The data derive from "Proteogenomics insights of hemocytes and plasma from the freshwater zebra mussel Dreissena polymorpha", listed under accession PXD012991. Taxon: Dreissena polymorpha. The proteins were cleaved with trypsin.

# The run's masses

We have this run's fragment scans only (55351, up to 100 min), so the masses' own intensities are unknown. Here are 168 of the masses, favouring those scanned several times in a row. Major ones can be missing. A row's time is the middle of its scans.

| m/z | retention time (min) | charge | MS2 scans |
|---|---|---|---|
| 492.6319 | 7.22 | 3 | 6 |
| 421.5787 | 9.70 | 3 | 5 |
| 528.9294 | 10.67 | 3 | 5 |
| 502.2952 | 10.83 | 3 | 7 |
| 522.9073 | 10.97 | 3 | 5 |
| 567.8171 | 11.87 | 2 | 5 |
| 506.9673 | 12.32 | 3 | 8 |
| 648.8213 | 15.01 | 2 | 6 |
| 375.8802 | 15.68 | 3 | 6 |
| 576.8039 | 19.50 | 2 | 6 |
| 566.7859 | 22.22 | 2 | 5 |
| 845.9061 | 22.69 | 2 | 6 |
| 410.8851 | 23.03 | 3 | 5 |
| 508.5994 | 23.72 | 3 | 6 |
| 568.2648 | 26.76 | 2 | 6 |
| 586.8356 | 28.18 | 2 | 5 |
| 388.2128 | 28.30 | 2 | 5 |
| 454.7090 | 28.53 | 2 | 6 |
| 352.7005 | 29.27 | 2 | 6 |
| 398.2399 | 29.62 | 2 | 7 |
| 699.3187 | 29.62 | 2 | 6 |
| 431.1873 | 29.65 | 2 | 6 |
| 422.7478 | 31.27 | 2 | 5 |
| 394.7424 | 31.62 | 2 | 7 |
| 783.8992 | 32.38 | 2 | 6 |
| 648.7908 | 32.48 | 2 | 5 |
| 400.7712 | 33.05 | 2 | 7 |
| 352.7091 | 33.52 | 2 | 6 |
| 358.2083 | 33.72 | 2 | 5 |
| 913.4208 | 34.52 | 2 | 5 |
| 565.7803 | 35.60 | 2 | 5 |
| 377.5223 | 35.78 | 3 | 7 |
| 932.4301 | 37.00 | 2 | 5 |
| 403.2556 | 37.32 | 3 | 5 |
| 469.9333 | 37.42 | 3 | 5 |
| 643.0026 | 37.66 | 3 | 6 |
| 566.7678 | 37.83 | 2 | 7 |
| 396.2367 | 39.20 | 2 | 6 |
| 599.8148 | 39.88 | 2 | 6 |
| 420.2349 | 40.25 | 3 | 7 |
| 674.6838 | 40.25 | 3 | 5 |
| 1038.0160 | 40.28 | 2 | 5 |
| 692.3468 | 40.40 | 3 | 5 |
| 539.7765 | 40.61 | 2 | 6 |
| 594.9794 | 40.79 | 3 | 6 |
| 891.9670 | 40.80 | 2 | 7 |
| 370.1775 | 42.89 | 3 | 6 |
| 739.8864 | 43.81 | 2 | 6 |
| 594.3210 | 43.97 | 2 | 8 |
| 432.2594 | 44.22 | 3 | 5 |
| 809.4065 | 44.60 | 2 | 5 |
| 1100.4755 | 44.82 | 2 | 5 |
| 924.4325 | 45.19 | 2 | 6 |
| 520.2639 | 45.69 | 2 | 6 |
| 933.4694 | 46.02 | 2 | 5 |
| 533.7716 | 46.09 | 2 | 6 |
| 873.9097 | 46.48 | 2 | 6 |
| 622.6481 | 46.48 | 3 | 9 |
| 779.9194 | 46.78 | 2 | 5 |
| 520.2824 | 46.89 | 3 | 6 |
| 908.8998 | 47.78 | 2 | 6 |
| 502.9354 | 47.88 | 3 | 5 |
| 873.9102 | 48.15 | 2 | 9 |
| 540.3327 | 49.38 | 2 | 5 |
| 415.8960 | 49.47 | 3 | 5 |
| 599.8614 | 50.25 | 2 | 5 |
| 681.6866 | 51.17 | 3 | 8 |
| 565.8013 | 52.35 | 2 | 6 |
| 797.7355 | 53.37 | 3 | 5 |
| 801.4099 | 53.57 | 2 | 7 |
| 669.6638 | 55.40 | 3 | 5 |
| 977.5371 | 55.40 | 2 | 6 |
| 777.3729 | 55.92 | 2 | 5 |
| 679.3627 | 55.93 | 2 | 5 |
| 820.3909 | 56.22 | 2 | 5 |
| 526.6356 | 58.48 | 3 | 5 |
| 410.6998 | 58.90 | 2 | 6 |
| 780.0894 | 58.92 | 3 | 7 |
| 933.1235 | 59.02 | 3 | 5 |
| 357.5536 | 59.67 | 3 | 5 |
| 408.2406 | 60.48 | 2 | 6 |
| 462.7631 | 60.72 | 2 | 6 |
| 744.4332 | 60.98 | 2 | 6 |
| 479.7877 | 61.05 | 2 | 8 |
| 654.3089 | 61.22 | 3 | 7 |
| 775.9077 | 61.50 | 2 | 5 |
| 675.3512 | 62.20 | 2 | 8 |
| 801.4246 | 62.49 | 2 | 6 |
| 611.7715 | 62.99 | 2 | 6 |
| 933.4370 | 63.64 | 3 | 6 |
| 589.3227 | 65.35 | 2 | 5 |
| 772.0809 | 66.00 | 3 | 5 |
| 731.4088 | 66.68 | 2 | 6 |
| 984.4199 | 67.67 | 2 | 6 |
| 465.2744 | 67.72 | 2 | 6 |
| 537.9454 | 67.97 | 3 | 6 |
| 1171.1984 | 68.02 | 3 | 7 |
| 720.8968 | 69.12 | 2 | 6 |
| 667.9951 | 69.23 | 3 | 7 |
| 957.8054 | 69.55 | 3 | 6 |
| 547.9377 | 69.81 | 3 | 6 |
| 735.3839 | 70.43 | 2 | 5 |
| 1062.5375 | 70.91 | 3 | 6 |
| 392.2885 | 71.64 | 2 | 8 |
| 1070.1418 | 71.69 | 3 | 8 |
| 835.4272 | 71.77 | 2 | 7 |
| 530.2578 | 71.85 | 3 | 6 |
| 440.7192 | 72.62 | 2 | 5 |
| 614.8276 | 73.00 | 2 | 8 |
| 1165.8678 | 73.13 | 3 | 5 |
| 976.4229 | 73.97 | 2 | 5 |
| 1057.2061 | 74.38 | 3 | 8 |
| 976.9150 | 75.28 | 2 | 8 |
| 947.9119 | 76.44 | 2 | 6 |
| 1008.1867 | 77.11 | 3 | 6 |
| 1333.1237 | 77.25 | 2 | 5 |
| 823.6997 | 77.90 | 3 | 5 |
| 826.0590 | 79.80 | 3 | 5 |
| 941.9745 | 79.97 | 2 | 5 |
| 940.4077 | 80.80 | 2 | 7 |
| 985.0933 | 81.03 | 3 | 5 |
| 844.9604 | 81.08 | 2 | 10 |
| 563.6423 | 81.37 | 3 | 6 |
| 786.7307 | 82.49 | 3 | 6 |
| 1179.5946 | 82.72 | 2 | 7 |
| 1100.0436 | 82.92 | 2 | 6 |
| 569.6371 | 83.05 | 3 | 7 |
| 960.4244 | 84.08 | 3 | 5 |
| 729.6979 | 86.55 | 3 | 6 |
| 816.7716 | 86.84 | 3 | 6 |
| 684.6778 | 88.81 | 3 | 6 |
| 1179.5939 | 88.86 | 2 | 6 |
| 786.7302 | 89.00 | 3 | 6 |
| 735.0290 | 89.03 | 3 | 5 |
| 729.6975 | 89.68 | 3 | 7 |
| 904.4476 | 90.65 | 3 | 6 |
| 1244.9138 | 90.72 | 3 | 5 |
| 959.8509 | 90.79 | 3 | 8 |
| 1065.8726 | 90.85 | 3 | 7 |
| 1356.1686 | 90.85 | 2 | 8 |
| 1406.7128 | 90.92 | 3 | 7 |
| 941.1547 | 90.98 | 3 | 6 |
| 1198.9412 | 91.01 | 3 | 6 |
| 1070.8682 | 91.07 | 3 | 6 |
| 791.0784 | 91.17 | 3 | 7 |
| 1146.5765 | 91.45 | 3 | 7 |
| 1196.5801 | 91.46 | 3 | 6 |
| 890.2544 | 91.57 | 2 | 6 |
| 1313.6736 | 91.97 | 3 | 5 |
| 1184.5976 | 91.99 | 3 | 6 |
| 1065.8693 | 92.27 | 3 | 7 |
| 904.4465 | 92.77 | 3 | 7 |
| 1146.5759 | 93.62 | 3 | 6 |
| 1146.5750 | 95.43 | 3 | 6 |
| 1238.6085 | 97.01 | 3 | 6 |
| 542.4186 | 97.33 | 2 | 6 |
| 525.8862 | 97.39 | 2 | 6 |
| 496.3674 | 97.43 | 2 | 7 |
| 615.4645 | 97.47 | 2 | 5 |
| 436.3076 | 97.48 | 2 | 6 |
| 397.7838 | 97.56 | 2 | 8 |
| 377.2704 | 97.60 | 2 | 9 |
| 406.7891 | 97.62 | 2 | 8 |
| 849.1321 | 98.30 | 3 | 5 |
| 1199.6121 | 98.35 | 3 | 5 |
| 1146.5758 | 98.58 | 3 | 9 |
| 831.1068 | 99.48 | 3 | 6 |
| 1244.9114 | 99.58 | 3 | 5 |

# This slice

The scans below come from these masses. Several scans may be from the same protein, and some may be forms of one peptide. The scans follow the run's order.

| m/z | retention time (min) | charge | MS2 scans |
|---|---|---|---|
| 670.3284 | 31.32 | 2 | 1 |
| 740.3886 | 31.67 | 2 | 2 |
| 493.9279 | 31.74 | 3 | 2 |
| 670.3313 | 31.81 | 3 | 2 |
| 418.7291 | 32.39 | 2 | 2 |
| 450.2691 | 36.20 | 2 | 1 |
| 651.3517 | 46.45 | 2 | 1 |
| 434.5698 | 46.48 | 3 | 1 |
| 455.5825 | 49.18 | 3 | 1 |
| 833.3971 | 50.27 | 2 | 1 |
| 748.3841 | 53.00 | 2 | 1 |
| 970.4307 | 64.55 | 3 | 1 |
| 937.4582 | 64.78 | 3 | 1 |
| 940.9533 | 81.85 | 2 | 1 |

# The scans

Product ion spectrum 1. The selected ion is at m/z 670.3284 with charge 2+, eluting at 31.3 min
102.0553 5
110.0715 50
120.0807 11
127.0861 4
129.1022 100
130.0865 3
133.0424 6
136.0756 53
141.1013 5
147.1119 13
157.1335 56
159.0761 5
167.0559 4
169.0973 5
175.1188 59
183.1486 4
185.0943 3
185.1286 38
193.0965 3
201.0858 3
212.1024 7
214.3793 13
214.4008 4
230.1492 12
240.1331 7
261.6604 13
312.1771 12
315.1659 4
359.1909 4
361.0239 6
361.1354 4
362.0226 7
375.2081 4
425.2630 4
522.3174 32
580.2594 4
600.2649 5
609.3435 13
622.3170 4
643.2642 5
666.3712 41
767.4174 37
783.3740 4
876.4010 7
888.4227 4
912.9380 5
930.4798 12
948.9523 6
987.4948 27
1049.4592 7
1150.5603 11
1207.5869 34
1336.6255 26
Peak annotations:
a(1) 102.0553
imm(H) 110.0715
imm(Y) 136.0756
a(2) 159.0761
y(1) 175.1188
y(2) 312.1771
y(7)-H2O(2+) 375.2081
y(3) 425.2630
y(4) 522.3174
y(5) 609.3435
y(6) 666.3712
y(7) 767.4174
y(8) 930.4798
y(9) 987.4948
y(10) 1150.5603
y(11) 1207.5869
p 1336.6255
ID: EGYGYTGSPIHR isolated at M+3
Estimated confidence: fairly high
Runners-up: nothing close

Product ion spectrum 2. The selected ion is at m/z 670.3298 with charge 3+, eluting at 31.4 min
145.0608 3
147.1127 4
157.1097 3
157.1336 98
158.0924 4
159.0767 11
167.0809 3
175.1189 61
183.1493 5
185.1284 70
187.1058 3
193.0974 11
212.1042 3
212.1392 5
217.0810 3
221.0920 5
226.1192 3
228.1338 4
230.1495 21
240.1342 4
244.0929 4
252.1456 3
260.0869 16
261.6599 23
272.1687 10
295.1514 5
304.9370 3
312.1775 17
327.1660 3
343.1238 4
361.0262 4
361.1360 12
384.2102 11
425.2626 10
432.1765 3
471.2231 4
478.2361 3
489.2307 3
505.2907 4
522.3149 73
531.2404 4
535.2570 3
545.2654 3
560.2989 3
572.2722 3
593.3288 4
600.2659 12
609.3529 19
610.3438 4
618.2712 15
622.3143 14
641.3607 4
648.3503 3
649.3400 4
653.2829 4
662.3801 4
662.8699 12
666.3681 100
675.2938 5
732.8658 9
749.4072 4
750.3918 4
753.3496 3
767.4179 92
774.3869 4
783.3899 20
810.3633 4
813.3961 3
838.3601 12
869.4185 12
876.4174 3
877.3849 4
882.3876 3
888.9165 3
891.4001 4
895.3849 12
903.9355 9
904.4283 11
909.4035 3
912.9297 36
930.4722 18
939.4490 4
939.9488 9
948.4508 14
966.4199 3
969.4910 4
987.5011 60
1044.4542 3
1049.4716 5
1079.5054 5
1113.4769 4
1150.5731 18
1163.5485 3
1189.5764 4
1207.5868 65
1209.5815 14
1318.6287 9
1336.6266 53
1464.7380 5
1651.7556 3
Peak annotations:
internal SG 145.0608
y(1)-H2O 157.1097
a(2) 157.1336
y(1)-NH3 158.0924
internal AS 159.0767
y(1) 175.1189
b(2) 185.1284
internal GY-CO 193.0974
internal TK-H2O 212.1392
internal DT 217.0810
internal GY 221.0920
internal TK 230.1495
internal SGD 260.0869
y(4)(2+) 261.6599
y(2)-NH3 295.1514
y(2) 312.1775
internal SGDT 361.1360
y(7)(2+) 384.2102
y(3) 425.2626
y(4)-NH3 505.2907
y(4) 522.3149
y(5) 609.3529
y(6)-H2O 648.3503
y(6)-NH3 649.3400
y(6) 666.3681
y(13)(2+) 732.8658
y(7)-H2O 749.4072
y(7)-NH3 750.3918
y(7) 767.4179
y(14)-H2O(2+) 774.3869
y(14)(2+) 783.3899
y(16)(2+) 869.4185
y(17)-H2O(2+) 903.9355
y(17)-NH3(2+) 904.4283
y(17)(2+) 912.9297
y(8) 930.4722
y(18)-H2O(2+) 939.4490
y(18)-H2O(2+) iso1 939.9488
y(18)(2+) 948.4508
y(9)-H2O 969.4910
y(9) 987.5011
b(11) 1079.5054
y(10) 1150.5731
y(11)-H2O 1189.5764
y(11) 1207.5868
y(12)-H2O 1318.6287
y(12) 1336.6266
y(13) 1464.7380
ID: LASGDTKEGYGYTGSPIHR
Estimated confidence: high
Runners-up: nothing close

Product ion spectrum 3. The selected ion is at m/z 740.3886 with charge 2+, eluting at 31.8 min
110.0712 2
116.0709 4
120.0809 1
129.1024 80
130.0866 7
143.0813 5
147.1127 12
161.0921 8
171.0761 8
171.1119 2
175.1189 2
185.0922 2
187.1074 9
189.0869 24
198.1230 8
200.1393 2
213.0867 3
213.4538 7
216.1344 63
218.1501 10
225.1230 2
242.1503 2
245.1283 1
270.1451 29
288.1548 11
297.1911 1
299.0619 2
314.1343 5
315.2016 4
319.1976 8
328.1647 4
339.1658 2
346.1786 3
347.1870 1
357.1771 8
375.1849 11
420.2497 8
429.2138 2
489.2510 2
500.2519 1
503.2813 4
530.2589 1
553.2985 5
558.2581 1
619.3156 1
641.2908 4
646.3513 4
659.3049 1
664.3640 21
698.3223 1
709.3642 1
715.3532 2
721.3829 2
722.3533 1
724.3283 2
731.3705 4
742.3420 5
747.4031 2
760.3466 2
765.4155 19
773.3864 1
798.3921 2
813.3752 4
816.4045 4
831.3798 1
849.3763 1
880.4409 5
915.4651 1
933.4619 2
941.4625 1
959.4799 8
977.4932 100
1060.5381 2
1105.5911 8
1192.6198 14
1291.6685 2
Peak annotations:
imm(F) 120.0809
y(1)-H2O 129.1024
y(1)-NH3 130.0866
y(1) 147.1127
a(2) 161.0921
b(2)-H2O 171.0761
internal PD-CO 185.0922
internal VS 187.1074
b(2) 189.0869
internal SK-H2O 198.1230
y(2)-H2O 200.1393
internal PD 213.0867
internal SK 216.1344
y(2) 218.1501
internal PF 245.1283
b(3)-H2O 270.1451
b(3) 288.1548
internal VSK-H2O 297.1911
internal PDT 314.1343
internal VSK 315.2016
y(3) 319.1976
internal TPF-H2O 328.1647
internal TPF 346.1786
b(4)-H2O 357.1771
b(4) 375.1849
y(4) 420.2497
y(9)(2+) 489.2510
b(5) 503.2813
y(10)(2+) 553.2985
internal PDTPF 558.2581
y(12)(2+) 646.3513
internal PDTPFT 659.3049
y(6) 664.3640
b(7) 715.3532
y(7)-H2O 747.4031
y(7) 765.4155
b(8)-H2O 798.3921
b(8) 816.4045
y(8) 880.4409
y(9)-H2O 959.4799
y(9) 977.4932
b(10) 1060.5381
y(10) 1105.5911
y(11) 1192.6198
ID: STVSKPDTPFTTAK
Estimated confidence: high
Runners-up: nothing close

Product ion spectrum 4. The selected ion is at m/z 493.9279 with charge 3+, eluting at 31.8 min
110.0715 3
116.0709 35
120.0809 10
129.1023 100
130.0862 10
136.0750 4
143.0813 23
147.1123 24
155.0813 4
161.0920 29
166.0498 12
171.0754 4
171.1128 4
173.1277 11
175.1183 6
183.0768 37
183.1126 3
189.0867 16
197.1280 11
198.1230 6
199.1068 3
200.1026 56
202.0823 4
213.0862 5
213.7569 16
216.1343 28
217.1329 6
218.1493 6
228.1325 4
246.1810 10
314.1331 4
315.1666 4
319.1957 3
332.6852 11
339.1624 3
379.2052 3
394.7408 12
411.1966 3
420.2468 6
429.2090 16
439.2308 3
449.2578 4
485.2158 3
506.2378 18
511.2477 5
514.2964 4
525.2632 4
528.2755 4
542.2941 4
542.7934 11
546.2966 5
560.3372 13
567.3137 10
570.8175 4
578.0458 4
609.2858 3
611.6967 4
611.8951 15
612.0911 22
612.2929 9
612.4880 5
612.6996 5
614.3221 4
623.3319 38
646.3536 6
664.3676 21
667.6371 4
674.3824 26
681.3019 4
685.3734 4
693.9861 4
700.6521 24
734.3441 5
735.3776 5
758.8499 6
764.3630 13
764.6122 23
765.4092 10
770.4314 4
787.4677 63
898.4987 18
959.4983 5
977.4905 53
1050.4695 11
The same neutral mass as scan 3, in a different charge state and at about the same time. Recurring here: scan 3's y(1), y(2), y(3), y(4), y(6), y(7), y(9) and y(12)(2+).
Peak annotations:
imm(F) 120.0809
y(1)-H2O 129.1023
y(1)-NH3 130.0862
y(1) 147.1123
a(2) 161.0920
b(2)-H2O 171.0754
b(2) 189.0867
y(2) 218.1493
internal PDT 314.1331
y(3) 319.1957
y(6)(2+) 332.6852
y(4) 420.2468
y(5) 567.3137
y(12)(2+) 646.3536
y(6) 664.3676
y(7) 765.4092
y(9)-H2O 959.4983
y(9) 977.4905
ID: STVSKPDTPFTTAK
Estimated confidence: high
Runners-up: nothing close

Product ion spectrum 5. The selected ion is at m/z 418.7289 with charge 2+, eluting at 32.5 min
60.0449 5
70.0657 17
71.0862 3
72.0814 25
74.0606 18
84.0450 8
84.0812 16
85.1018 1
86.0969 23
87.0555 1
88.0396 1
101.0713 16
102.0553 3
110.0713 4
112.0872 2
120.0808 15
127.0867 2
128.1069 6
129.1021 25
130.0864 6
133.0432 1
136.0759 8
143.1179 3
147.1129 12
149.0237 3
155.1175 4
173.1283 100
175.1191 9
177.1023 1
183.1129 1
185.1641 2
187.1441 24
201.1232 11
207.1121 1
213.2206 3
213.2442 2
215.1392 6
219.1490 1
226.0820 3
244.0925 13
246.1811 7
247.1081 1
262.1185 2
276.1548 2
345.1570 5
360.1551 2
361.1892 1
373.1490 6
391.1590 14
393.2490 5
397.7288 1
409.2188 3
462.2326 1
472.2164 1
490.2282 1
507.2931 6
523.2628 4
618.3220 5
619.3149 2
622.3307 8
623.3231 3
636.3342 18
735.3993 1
Peak annotations:
imm(V) 72.0814
a(1) 74.0606
imm(E-H2O) 84.0450
imm(K-NH3) 84.0812
imm(N) 87.0555
imm(E) 102.0553
imm(F) 120.0808
y(1)-H2O 129.1021
y(1)-NH3 130.0864
y(1) 147.1129
a(2) 173.1283
b(2)-H2O 183.1129
b(2) 201.1232
internal EN-H2O 226.0820
internal EN 244.0925
y(2) 246.1811
internal NF 262.1185
internal NFV 361.1892
internal ENF-H2O 373.1490
internal ENF 391.1590
y(3) 393.2490
internal VENF 490.2282
y(4) 507.2931
y(5)-H2O 618.3220
y(5) 636.3342
y(6) 735.3993
ID: TVENFVK
Estimated confidence: high
Runners-up: nothing close

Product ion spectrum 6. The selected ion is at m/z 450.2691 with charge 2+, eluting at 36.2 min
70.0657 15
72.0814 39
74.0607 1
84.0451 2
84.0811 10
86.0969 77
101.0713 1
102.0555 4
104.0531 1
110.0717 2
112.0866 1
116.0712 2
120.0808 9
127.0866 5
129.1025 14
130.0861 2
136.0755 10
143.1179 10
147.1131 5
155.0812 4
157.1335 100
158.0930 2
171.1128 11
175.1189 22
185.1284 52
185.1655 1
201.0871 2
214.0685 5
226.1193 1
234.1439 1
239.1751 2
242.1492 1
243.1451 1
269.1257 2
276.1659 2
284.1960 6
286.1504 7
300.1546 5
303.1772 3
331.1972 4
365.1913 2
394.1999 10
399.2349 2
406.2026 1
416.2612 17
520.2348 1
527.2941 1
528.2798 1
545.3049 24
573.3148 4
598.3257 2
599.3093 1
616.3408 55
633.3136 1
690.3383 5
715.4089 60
Peak annotations:
imm(V) 72.0814
imm(E-H2O) 84.0451
imm(L/I) 86.0969
imm(Q) 101.0713
imm(E) 102.0555
imm(R-NH3) 112.0866
internal VA-CO 143.1179
a(2) 157.1335
y(1)-NH3 158.0930
internal VA 171.1128
y(1) 175.1189
b(2) 185.1284
internal AE 201.0871
internal IQ 242.1492
b(3) 284.1960
y(2)-NH3 286.1504
internal VAE 300.1546
y(2) 303.1772
y(3)-NH3 399.2349
y(3) 416.2612
y(4)-H2O 527.2941
y(4)-NH3 528.2798
y(4) 545.3049
y(5)-H2O 598.3257
y(5)-NH3 599.3093
y(5) 616.3408
y(6) 715.4089
ID: AIVAEIQR
Estimated confidence: fairly high
Runners-up: nothing close

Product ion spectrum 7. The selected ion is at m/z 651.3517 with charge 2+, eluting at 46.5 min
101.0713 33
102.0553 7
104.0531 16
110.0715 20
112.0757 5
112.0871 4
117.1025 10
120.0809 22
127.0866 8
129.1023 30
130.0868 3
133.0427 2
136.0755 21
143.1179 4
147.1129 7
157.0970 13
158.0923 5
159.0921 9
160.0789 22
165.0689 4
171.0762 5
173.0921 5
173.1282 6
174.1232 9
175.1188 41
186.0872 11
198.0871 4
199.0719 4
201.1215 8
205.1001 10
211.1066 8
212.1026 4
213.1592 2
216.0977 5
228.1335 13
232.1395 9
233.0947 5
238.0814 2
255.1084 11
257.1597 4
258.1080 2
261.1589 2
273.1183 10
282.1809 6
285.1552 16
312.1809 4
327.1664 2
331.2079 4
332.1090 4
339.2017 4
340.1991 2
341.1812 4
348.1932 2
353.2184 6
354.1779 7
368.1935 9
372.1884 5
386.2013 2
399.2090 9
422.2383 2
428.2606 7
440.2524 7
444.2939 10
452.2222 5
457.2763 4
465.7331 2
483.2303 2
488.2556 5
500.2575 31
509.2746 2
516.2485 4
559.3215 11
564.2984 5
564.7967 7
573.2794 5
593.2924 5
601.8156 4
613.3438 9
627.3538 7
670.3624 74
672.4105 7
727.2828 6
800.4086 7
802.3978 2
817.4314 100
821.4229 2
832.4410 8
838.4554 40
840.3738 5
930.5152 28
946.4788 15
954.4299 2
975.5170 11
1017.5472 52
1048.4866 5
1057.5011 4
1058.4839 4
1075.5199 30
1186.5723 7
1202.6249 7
Peak annotations:
imm(Q) 101.0713
imm(H) 110.0715
imm(R-NH3) 112.0871
imm(F) 120.0809
a(2) 129.1023
b(2) 157.0970
y(1)-NH3 158.0923
internal SL-CO 173.1282
y(1) 175.1188
internal GQ 186.0872
internal QS-H2O 198.0871
internal SL 201.1215
internal QS 216.0977
internal GQS-H2O 255.1084
a(3) 257.1597
internal LF 261.1589
internal GQS 273.1183
b(3) 285.1552
y(2) 312.1809
internal SLF 348.1932
b(4)-H2O 354.1779
b(4) 372.1884
internal GQSL 386.2013
y(3) 399.2090
y(4)-NH3 483.2303
y(4) 500.2575
y(9)(2+) 509.2746
b(11)(2+) 564.2984
y(10)-NH3(2+) 564.7967
y(11)(2+) 601.8156
y(5) 613.3438
y(6) 670.3624
y(7)-NH3 800.4086
y(7) 817.4314
y(8) 930.5152
y(9) 1017.5472
y(11) 1202.6249
ID: VGQSLFGITSHR
Estimated confidence: high
Runners-up: nothing close

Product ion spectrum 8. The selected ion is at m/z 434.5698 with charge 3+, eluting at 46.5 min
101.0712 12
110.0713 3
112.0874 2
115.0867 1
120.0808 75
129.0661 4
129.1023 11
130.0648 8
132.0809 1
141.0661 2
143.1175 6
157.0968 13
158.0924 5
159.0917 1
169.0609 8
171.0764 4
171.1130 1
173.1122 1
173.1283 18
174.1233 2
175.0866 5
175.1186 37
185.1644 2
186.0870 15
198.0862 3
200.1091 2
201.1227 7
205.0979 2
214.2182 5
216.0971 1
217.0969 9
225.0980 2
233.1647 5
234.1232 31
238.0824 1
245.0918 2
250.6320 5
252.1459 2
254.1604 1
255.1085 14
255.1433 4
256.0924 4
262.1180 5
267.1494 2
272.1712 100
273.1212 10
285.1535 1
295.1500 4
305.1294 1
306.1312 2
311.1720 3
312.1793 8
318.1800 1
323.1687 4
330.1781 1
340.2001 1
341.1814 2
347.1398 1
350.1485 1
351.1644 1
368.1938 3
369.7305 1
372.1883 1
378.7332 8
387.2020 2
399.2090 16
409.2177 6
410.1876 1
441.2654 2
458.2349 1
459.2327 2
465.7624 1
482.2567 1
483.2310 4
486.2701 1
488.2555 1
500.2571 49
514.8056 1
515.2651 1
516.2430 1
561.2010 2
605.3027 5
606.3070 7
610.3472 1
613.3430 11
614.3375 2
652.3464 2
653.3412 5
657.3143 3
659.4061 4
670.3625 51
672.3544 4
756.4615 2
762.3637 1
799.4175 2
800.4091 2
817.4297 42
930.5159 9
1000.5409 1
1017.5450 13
The same neutral mass as scan 7, in a different charge state and at about the same time. The peaks in common include scan 7's y(2), y(3), y(4), y(5), y(6), y(7), y(8) and y(9).
Peak annotations:
imm(Q) 101.0712
imm(H) 110.0713
imm(R-NH3) 112.0874
imm(F) 120.0808
a(2) 129.1023
internal GI-CO 143.1175
b(2) 157.0968
y(1)-NH3 158.0924
internal GI 171.1130
internal SL-CO 173.1283
y(1) 175.1186
internal GQ 186.0870
internal QS-H2O 198.0862
y(3)(2+) 200.1091
internal SL 201.1227
internal FG 205.0979
internal QS 216.0971
internal SH 225.0980
y(4)(2+) 250.6320
internal GQS-H2O 255.1085
internal GQS 273.1212
b(3) 285.1535
y(2)-NH3 295.1500
y(2) 312.1793
internal LFG 318.1800
b(4) 372.1883
y(3) 399.2090
y(7)(2+) 409.2177
y(8)(2+) 465.7624
y(4)-NH3 483.2310
y(4) 500.2571
y(5) 613.3430
y(6)-H2O 652.3464
y(6)-NH3 653.3412
y(6) 670.3625
y(7)-H2O 799.4175
y(7)-NH3 800.4091
y(7) 817.4297
y(8) 930.5159
y(9) 1017.5450
ID: VGQSLFGITSHR
Estimated confidence: high
Runners-up: nothing close

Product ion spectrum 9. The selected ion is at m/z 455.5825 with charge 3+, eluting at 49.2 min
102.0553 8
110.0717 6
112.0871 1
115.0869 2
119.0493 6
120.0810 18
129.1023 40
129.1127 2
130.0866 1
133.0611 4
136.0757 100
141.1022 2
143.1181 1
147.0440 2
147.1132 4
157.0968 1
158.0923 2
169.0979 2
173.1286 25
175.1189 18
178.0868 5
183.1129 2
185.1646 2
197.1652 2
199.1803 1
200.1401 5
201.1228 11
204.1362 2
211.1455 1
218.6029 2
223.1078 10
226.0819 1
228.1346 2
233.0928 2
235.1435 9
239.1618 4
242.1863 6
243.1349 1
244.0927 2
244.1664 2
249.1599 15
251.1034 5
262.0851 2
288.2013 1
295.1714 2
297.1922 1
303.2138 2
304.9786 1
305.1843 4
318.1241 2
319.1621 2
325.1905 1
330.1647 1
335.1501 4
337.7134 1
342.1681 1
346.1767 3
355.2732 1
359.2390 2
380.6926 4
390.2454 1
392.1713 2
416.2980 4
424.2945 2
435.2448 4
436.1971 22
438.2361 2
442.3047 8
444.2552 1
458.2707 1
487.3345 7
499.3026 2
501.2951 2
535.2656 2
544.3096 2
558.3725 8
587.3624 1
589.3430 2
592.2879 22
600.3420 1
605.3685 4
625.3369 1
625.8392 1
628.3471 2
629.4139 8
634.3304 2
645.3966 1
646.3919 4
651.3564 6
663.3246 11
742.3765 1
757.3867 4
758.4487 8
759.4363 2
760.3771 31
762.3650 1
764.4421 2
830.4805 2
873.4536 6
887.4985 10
Peak annotations:
imm(R-NH3) 112.0871
internal GV-CO 129.1023
imm(R) 129.1127
imm(Y) 136.0757
internal PA-CO 141.1022
internal GV 157.0968
y(1)-NH3 158.0923
internal PA 169.0979
internal SL-CO 173.1286
y(1) 175.1189
internal SL-H2O 183.1129
internal SL 201.1228
internal LP 211.1455
y(3)(2+) 218.6029
a(2) 223.1078
internal AGV 228.1346
b(2)-H2O 233.0928
internal LK 242.1863
b(2) 251.1034
internal TC[Carbamidomethyl] 262.0851
y(2)-NH3 318.1241
y(2) 335.1501
b(3)-H2O 346.1767
internal LKL 355.2732
y(7)(2+) 380.6926
y(3) 436.1971
internal SLKL 442.3047
y(4) 535.2656
b(5)-H2O 587.3624
y(5) 592.2879
b(5) 605.3685
y(6) 663.3246
y(7) 760.3771
b(8) 830.4805
y(8) 873.4536
ID: YSLKLPAGVTC[Carbamidomethyl]R
Estimated confidence: high
Runners-up: nothing close

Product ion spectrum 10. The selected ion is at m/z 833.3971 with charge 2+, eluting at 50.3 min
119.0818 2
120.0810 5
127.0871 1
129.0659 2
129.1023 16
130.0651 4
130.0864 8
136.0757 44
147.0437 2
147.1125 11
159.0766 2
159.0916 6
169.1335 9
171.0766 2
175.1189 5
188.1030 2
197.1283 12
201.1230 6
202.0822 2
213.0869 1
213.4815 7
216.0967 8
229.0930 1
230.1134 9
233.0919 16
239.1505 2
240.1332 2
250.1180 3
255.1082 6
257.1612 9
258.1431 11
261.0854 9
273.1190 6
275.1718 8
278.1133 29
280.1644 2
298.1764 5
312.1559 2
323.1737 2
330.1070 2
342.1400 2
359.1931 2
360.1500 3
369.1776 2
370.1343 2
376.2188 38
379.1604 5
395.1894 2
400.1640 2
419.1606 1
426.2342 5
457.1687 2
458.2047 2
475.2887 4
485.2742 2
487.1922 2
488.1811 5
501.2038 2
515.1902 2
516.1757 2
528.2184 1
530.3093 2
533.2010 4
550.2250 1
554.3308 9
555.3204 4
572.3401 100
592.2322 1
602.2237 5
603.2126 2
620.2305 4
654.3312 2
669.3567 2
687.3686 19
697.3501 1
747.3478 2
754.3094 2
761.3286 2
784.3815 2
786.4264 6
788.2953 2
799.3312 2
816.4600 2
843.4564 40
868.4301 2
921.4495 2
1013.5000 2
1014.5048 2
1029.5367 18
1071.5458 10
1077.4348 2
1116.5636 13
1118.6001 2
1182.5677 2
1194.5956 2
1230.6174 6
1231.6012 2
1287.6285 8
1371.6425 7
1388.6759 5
Peak annotations:
y(1)-H2O 129.1023
y(1)-NH3 130.0864
imm(Y) 136.0757
y(1) 147.1125
internal TG 159.0766
imm(W) 159.0916
internal PV-CO 169.1335
internal NT-CO 188.1030
internal PV 197.1283
internal VT 201.1230
internal NS 202.0822
internal DP 213.0869
internal NT 216.0967
internal TQ 230.1134
a(2) 250.1180
internal NTG-H2O 255.1082
y(2)-H2O 257.1612
y(2)-NH3 258.1431
b(2)-NH3 261.0854
internal NTG 273.1190
y(2) 275.1718
b(2) 278.1133
internal PVT-H2O 280.1644
internal PVT 298.1764
internal VDP 312.1559
y(3)-NH3 359.1931
internal TGNS 360.1500
internal GVDP 369.1776
y(3) 376.2188
b(3) 379.1604
b(4)-NH3 419.1606
internal PVTQ 426.2342
internal WGVD 458.2047
y(4) 475.2887
b(5)-NH3 533.2010
b(5) 550.2250
y(5)-H2O 554.3308
y(5)-NH3 555.3204
y(5) 572.3401
b(6)-NH3 620.2305
y(6)-H2O 669.3567
y(6) 687.3686
y(7) 786.4264
y(8) 843.4564
y(9) 1029.5367
b(10)-NH3 1077.4348
y(10) 1116.5636
y(11) 1230.6174
y(12) 1287.6285
y(13)-NH3 1371.6425
y(13) 1388.6759
ID: YNTGNSWGVDPVTQK
Estimated confidence: high
Runners-up: nothing close

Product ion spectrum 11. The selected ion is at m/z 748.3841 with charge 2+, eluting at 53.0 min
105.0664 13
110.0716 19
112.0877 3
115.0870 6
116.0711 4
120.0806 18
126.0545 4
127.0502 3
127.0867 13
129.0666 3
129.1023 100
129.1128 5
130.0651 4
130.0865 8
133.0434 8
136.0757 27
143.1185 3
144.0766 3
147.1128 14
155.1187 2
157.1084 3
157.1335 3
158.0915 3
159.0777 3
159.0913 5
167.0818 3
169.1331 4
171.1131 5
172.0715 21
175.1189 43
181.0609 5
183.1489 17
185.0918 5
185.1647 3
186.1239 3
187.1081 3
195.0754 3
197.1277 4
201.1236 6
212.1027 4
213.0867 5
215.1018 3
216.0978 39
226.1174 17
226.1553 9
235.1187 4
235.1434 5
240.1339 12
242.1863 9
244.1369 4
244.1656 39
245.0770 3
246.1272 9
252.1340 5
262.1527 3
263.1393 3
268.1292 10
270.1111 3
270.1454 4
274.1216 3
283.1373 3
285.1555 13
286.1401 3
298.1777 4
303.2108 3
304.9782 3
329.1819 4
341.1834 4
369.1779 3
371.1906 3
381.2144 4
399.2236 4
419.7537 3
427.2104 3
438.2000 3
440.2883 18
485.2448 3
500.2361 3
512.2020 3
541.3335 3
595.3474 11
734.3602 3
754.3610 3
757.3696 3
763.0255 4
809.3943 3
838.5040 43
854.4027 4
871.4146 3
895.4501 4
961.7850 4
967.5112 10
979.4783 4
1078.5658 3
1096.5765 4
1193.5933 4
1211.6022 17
Peak annotations:
y(1)-H2O 129.1023
y(1)-NH3 130.0865
a(2) 144.0766
y(1) 147.1128
b(2) 172.0715
y(2)-H2O 226.1553
y(2) 244.1656
b(3)-NH3 268.1292
b(3) 285.1555
internal GLD 286.1401
internal PSL 298.1777
internal PSLT 399.2236
y(8)(2+) 419.7537
y(4) 440.2883
b(5)-NH3 512.2020
y(5) 541.3335
internal PSLTPV 595.3474
y(8) 838.5040
y(11)-H2O 1193.5933
ID: NGLDEEPSLTPVPK
Estimated confidence: high
Runners-up: nothing close

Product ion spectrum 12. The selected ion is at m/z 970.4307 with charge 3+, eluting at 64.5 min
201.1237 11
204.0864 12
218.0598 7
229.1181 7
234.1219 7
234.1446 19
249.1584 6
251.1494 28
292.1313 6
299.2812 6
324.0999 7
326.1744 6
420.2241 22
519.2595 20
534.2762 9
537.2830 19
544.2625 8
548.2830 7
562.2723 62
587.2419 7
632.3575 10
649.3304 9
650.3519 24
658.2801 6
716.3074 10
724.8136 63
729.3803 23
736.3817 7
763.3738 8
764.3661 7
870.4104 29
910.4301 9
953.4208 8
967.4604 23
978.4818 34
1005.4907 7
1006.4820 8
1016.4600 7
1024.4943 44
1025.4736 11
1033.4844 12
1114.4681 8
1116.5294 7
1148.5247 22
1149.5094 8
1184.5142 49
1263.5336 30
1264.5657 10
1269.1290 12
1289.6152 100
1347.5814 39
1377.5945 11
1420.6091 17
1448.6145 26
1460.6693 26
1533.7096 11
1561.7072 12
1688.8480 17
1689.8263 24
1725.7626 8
Peak annotations:
internal C[Carbamidomethyl]G 218.0598
b(4)-H2O(2+) 229.1181
y(2) 234.1446
internal YC[Carbamidomethyl] 324.0999
y(3) 420.2241
a(5) 534.2762
b(5)-H2O 544.2625
y(4) 548.2830
b(5) 562.2723
internal PPNYD 587.2419
y(5) 649.3304
b(13)-NH3(2+) 716.3074
b(13)(2+) 724.8136
y(6) 763.3738
b(8) 870.4104
y(7) 910.4301
y(8) 967.4604
a(9) 1005.4907
y(9)-H2O 1006.4820
b(9)-NH3 1016.4600
y(9) 1024.4943
b(9) 1033.4844
b(10) 1148.5247
y(10) 1184.5142
b(11) 1263.5336
y(11) 1347.5814
b(12) 1377.5945
b(13) 1448.6145
y(12) 1460.6693
a(14) 1533.7096
b(14) 1561.7072
ID: RGFNSPPNYDDNALYC[Carbamidomethyl]GGFNTQWSK isolated at M+1
Estimated confidence: high
Runners-up: nothing close

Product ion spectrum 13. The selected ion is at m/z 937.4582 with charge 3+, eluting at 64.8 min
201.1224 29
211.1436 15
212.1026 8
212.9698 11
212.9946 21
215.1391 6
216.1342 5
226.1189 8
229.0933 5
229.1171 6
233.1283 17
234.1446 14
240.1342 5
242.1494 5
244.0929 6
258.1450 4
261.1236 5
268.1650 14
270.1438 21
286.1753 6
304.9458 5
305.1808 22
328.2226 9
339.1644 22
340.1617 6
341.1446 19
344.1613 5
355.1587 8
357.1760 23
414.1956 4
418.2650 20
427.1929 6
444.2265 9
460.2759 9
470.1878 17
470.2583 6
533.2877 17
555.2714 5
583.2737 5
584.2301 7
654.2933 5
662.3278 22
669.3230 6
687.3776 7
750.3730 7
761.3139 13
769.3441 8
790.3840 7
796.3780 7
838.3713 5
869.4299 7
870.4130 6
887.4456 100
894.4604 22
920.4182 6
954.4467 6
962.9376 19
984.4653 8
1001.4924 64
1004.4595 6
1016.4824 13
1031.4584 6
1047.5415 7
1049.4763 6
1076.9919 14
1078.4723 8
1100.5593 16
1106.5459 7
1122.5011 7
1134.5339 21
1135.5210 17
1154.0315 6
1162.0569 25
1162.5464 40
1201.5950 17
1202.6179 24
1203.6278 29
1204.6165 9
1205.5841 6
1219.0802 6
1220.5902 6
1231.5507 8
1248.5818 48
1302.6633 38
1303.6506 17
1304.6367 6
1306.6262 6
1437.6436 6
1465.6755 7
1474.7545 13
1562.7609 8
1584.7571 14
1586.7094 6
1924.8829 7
Peak annotations: no assignments
ID: not identified

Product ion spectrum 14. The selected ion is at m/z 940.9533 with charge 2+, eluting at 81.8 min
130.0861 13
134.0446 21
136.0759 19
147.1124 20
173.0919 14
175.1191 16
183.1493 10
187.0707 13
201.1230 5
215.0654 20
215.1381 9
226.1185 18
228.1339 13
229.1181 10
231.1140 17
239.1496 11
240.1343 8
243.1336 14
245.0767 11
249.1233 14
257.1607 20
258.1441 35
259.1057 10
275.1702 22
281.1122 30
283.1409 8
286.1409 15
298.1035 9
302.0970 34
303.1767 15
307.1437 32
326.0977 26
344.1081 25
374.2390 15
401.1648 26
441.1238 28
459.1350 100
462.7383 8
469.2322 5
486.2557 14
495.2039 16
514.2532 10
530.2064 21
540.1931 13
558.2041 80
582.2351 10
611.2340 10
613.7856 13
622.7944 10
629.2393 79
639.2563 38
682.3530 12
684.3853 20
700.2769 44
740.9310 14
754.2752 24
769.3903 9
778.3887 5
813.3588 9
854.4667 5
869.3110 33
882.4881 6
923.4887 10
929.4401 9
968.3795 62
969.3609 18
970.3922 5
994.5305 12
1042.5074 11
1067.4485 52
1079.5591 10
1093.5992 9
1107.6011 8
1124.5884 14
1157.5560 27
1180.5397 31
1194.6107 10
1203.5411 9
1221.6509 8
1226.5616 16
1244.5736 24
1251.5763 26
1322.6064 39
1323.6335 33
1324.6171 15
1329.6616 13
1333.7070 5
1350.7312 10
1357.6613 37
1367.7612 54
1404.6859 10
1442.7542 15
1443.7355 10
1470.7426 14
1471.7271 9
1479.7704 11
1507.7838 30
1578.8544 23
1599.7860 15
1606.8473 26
Peak annotations:
y(1) 134.0446
b(2) 173.0919
y(2) 281.1122
b(12)-H2O(2+) 613.7856
b(12)(2+) 622.7944
b(9) 929.4401
b(10) 1042.5074
b(11) 1157.5560
b(12)-H2O 1226.5616
b(12) 1244.5736
a(13) 1329.6616
b(13) 1357.6613
y(12) 1404.6859
a(14) 1442.7542
b(14) 1470.7426
b(15) 1599.7860
ID: TATSDPAREIDSLIEFD isolated at M+1
Estimated confidence: fairly high
Runners-up: nothing close

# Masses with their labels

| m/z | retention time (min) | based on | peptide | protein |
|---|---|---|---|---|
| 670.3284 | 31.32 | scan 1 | EGYGYTGSPIHR isolated at M+3 | Peptidyl-prolyl cis-trans isomerase (A0A9D4E4F8) |
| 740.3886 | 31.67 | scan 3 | STVSKPDTPFTTAK | Peptidyl-prolyl cis-trans isomerase (A0A9D4E4F8) |
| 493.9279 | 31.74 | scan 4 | STVSKPDTPFTTAK | Peptidyl-prolyl cis-trans isomerase (A0A9D4E4F8) |
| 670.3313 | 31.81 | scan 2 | LASGDTKEGYGYTGSPIHR | Peptidyl-prolyl cis-trans isomerase (A0A9D4E4F8) |
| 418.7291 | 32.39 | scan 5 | TVENFVK | Peptidyl-prolyl cis-trans isomerase (A0A9D4E4F8) |
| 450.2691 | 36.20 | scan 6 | AIVAEIQR | Uncharacterized protein (A0A9D4DZ90) |
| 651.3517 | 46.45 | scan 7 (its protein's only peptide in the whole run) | VGQSLFGITSHR | Uncharacterized protein (A0A9D4S0F2) (rests on one peptide) |
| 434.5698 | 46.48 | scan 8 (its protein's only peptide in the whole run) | VGQSLFGITSHR | Uncharacterized protein (A0A9D4S0F2) (rests on one peptide) |
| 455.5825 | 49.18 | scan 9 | YSLKLPAGVTC[Carbamidomethyl]R | Chitin-binding type-4 domain-containing protein (A0A9D4FNR9) |
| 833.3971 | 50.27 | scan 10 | YNTGNSWGVDPVTQK | Chitin-binding type-4 domain-containing protein (A0A9D4FNR9) |
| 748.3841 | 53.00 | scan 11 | NGLDEEPSLTPVPK | Uncharacterized protein (A0A9D4DZ90) |
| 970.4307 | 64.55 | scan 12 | RGFNSPPNYDDNALYC[Carbamidomethyl]GGFNTQWSK isolated at M+1 | Chitin-binding type-4 domain-containing protein (A0A9D4FNR9) |
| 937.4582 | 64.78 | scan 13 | unassigned | - |
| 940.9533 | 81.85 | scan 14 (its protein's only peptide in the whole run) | TATSDPAREIDSLIEFD isolated at M+1 | Uncharacterized protein (A0A9D4DVA5) (rests on one peptide) |

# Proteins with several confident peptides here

- Scans 1, 2, 3, 4 and 5: 4 peptides of Peptidyl-prolyl cis-trans isomerase (DPMN_174275, A0A9D4E4F8). These scans cover residues 61-86 and 193-206 of its 213 residues.
- Scans 6 and 11: 2 peptides of Uncharacterized protein (DPMN_170874, A0A9D4DZ90). These scans cover residues 21-34 and 258-265 of its 814 residues.
- Scans 9, 10 and 12: 3 peptides of Chitin-binding type-4 domain-containing protein (DPMN_153369, A0A9D4FNR9). These scans cover residues 119-143, 241-252 and 260-274 of its 362 residues.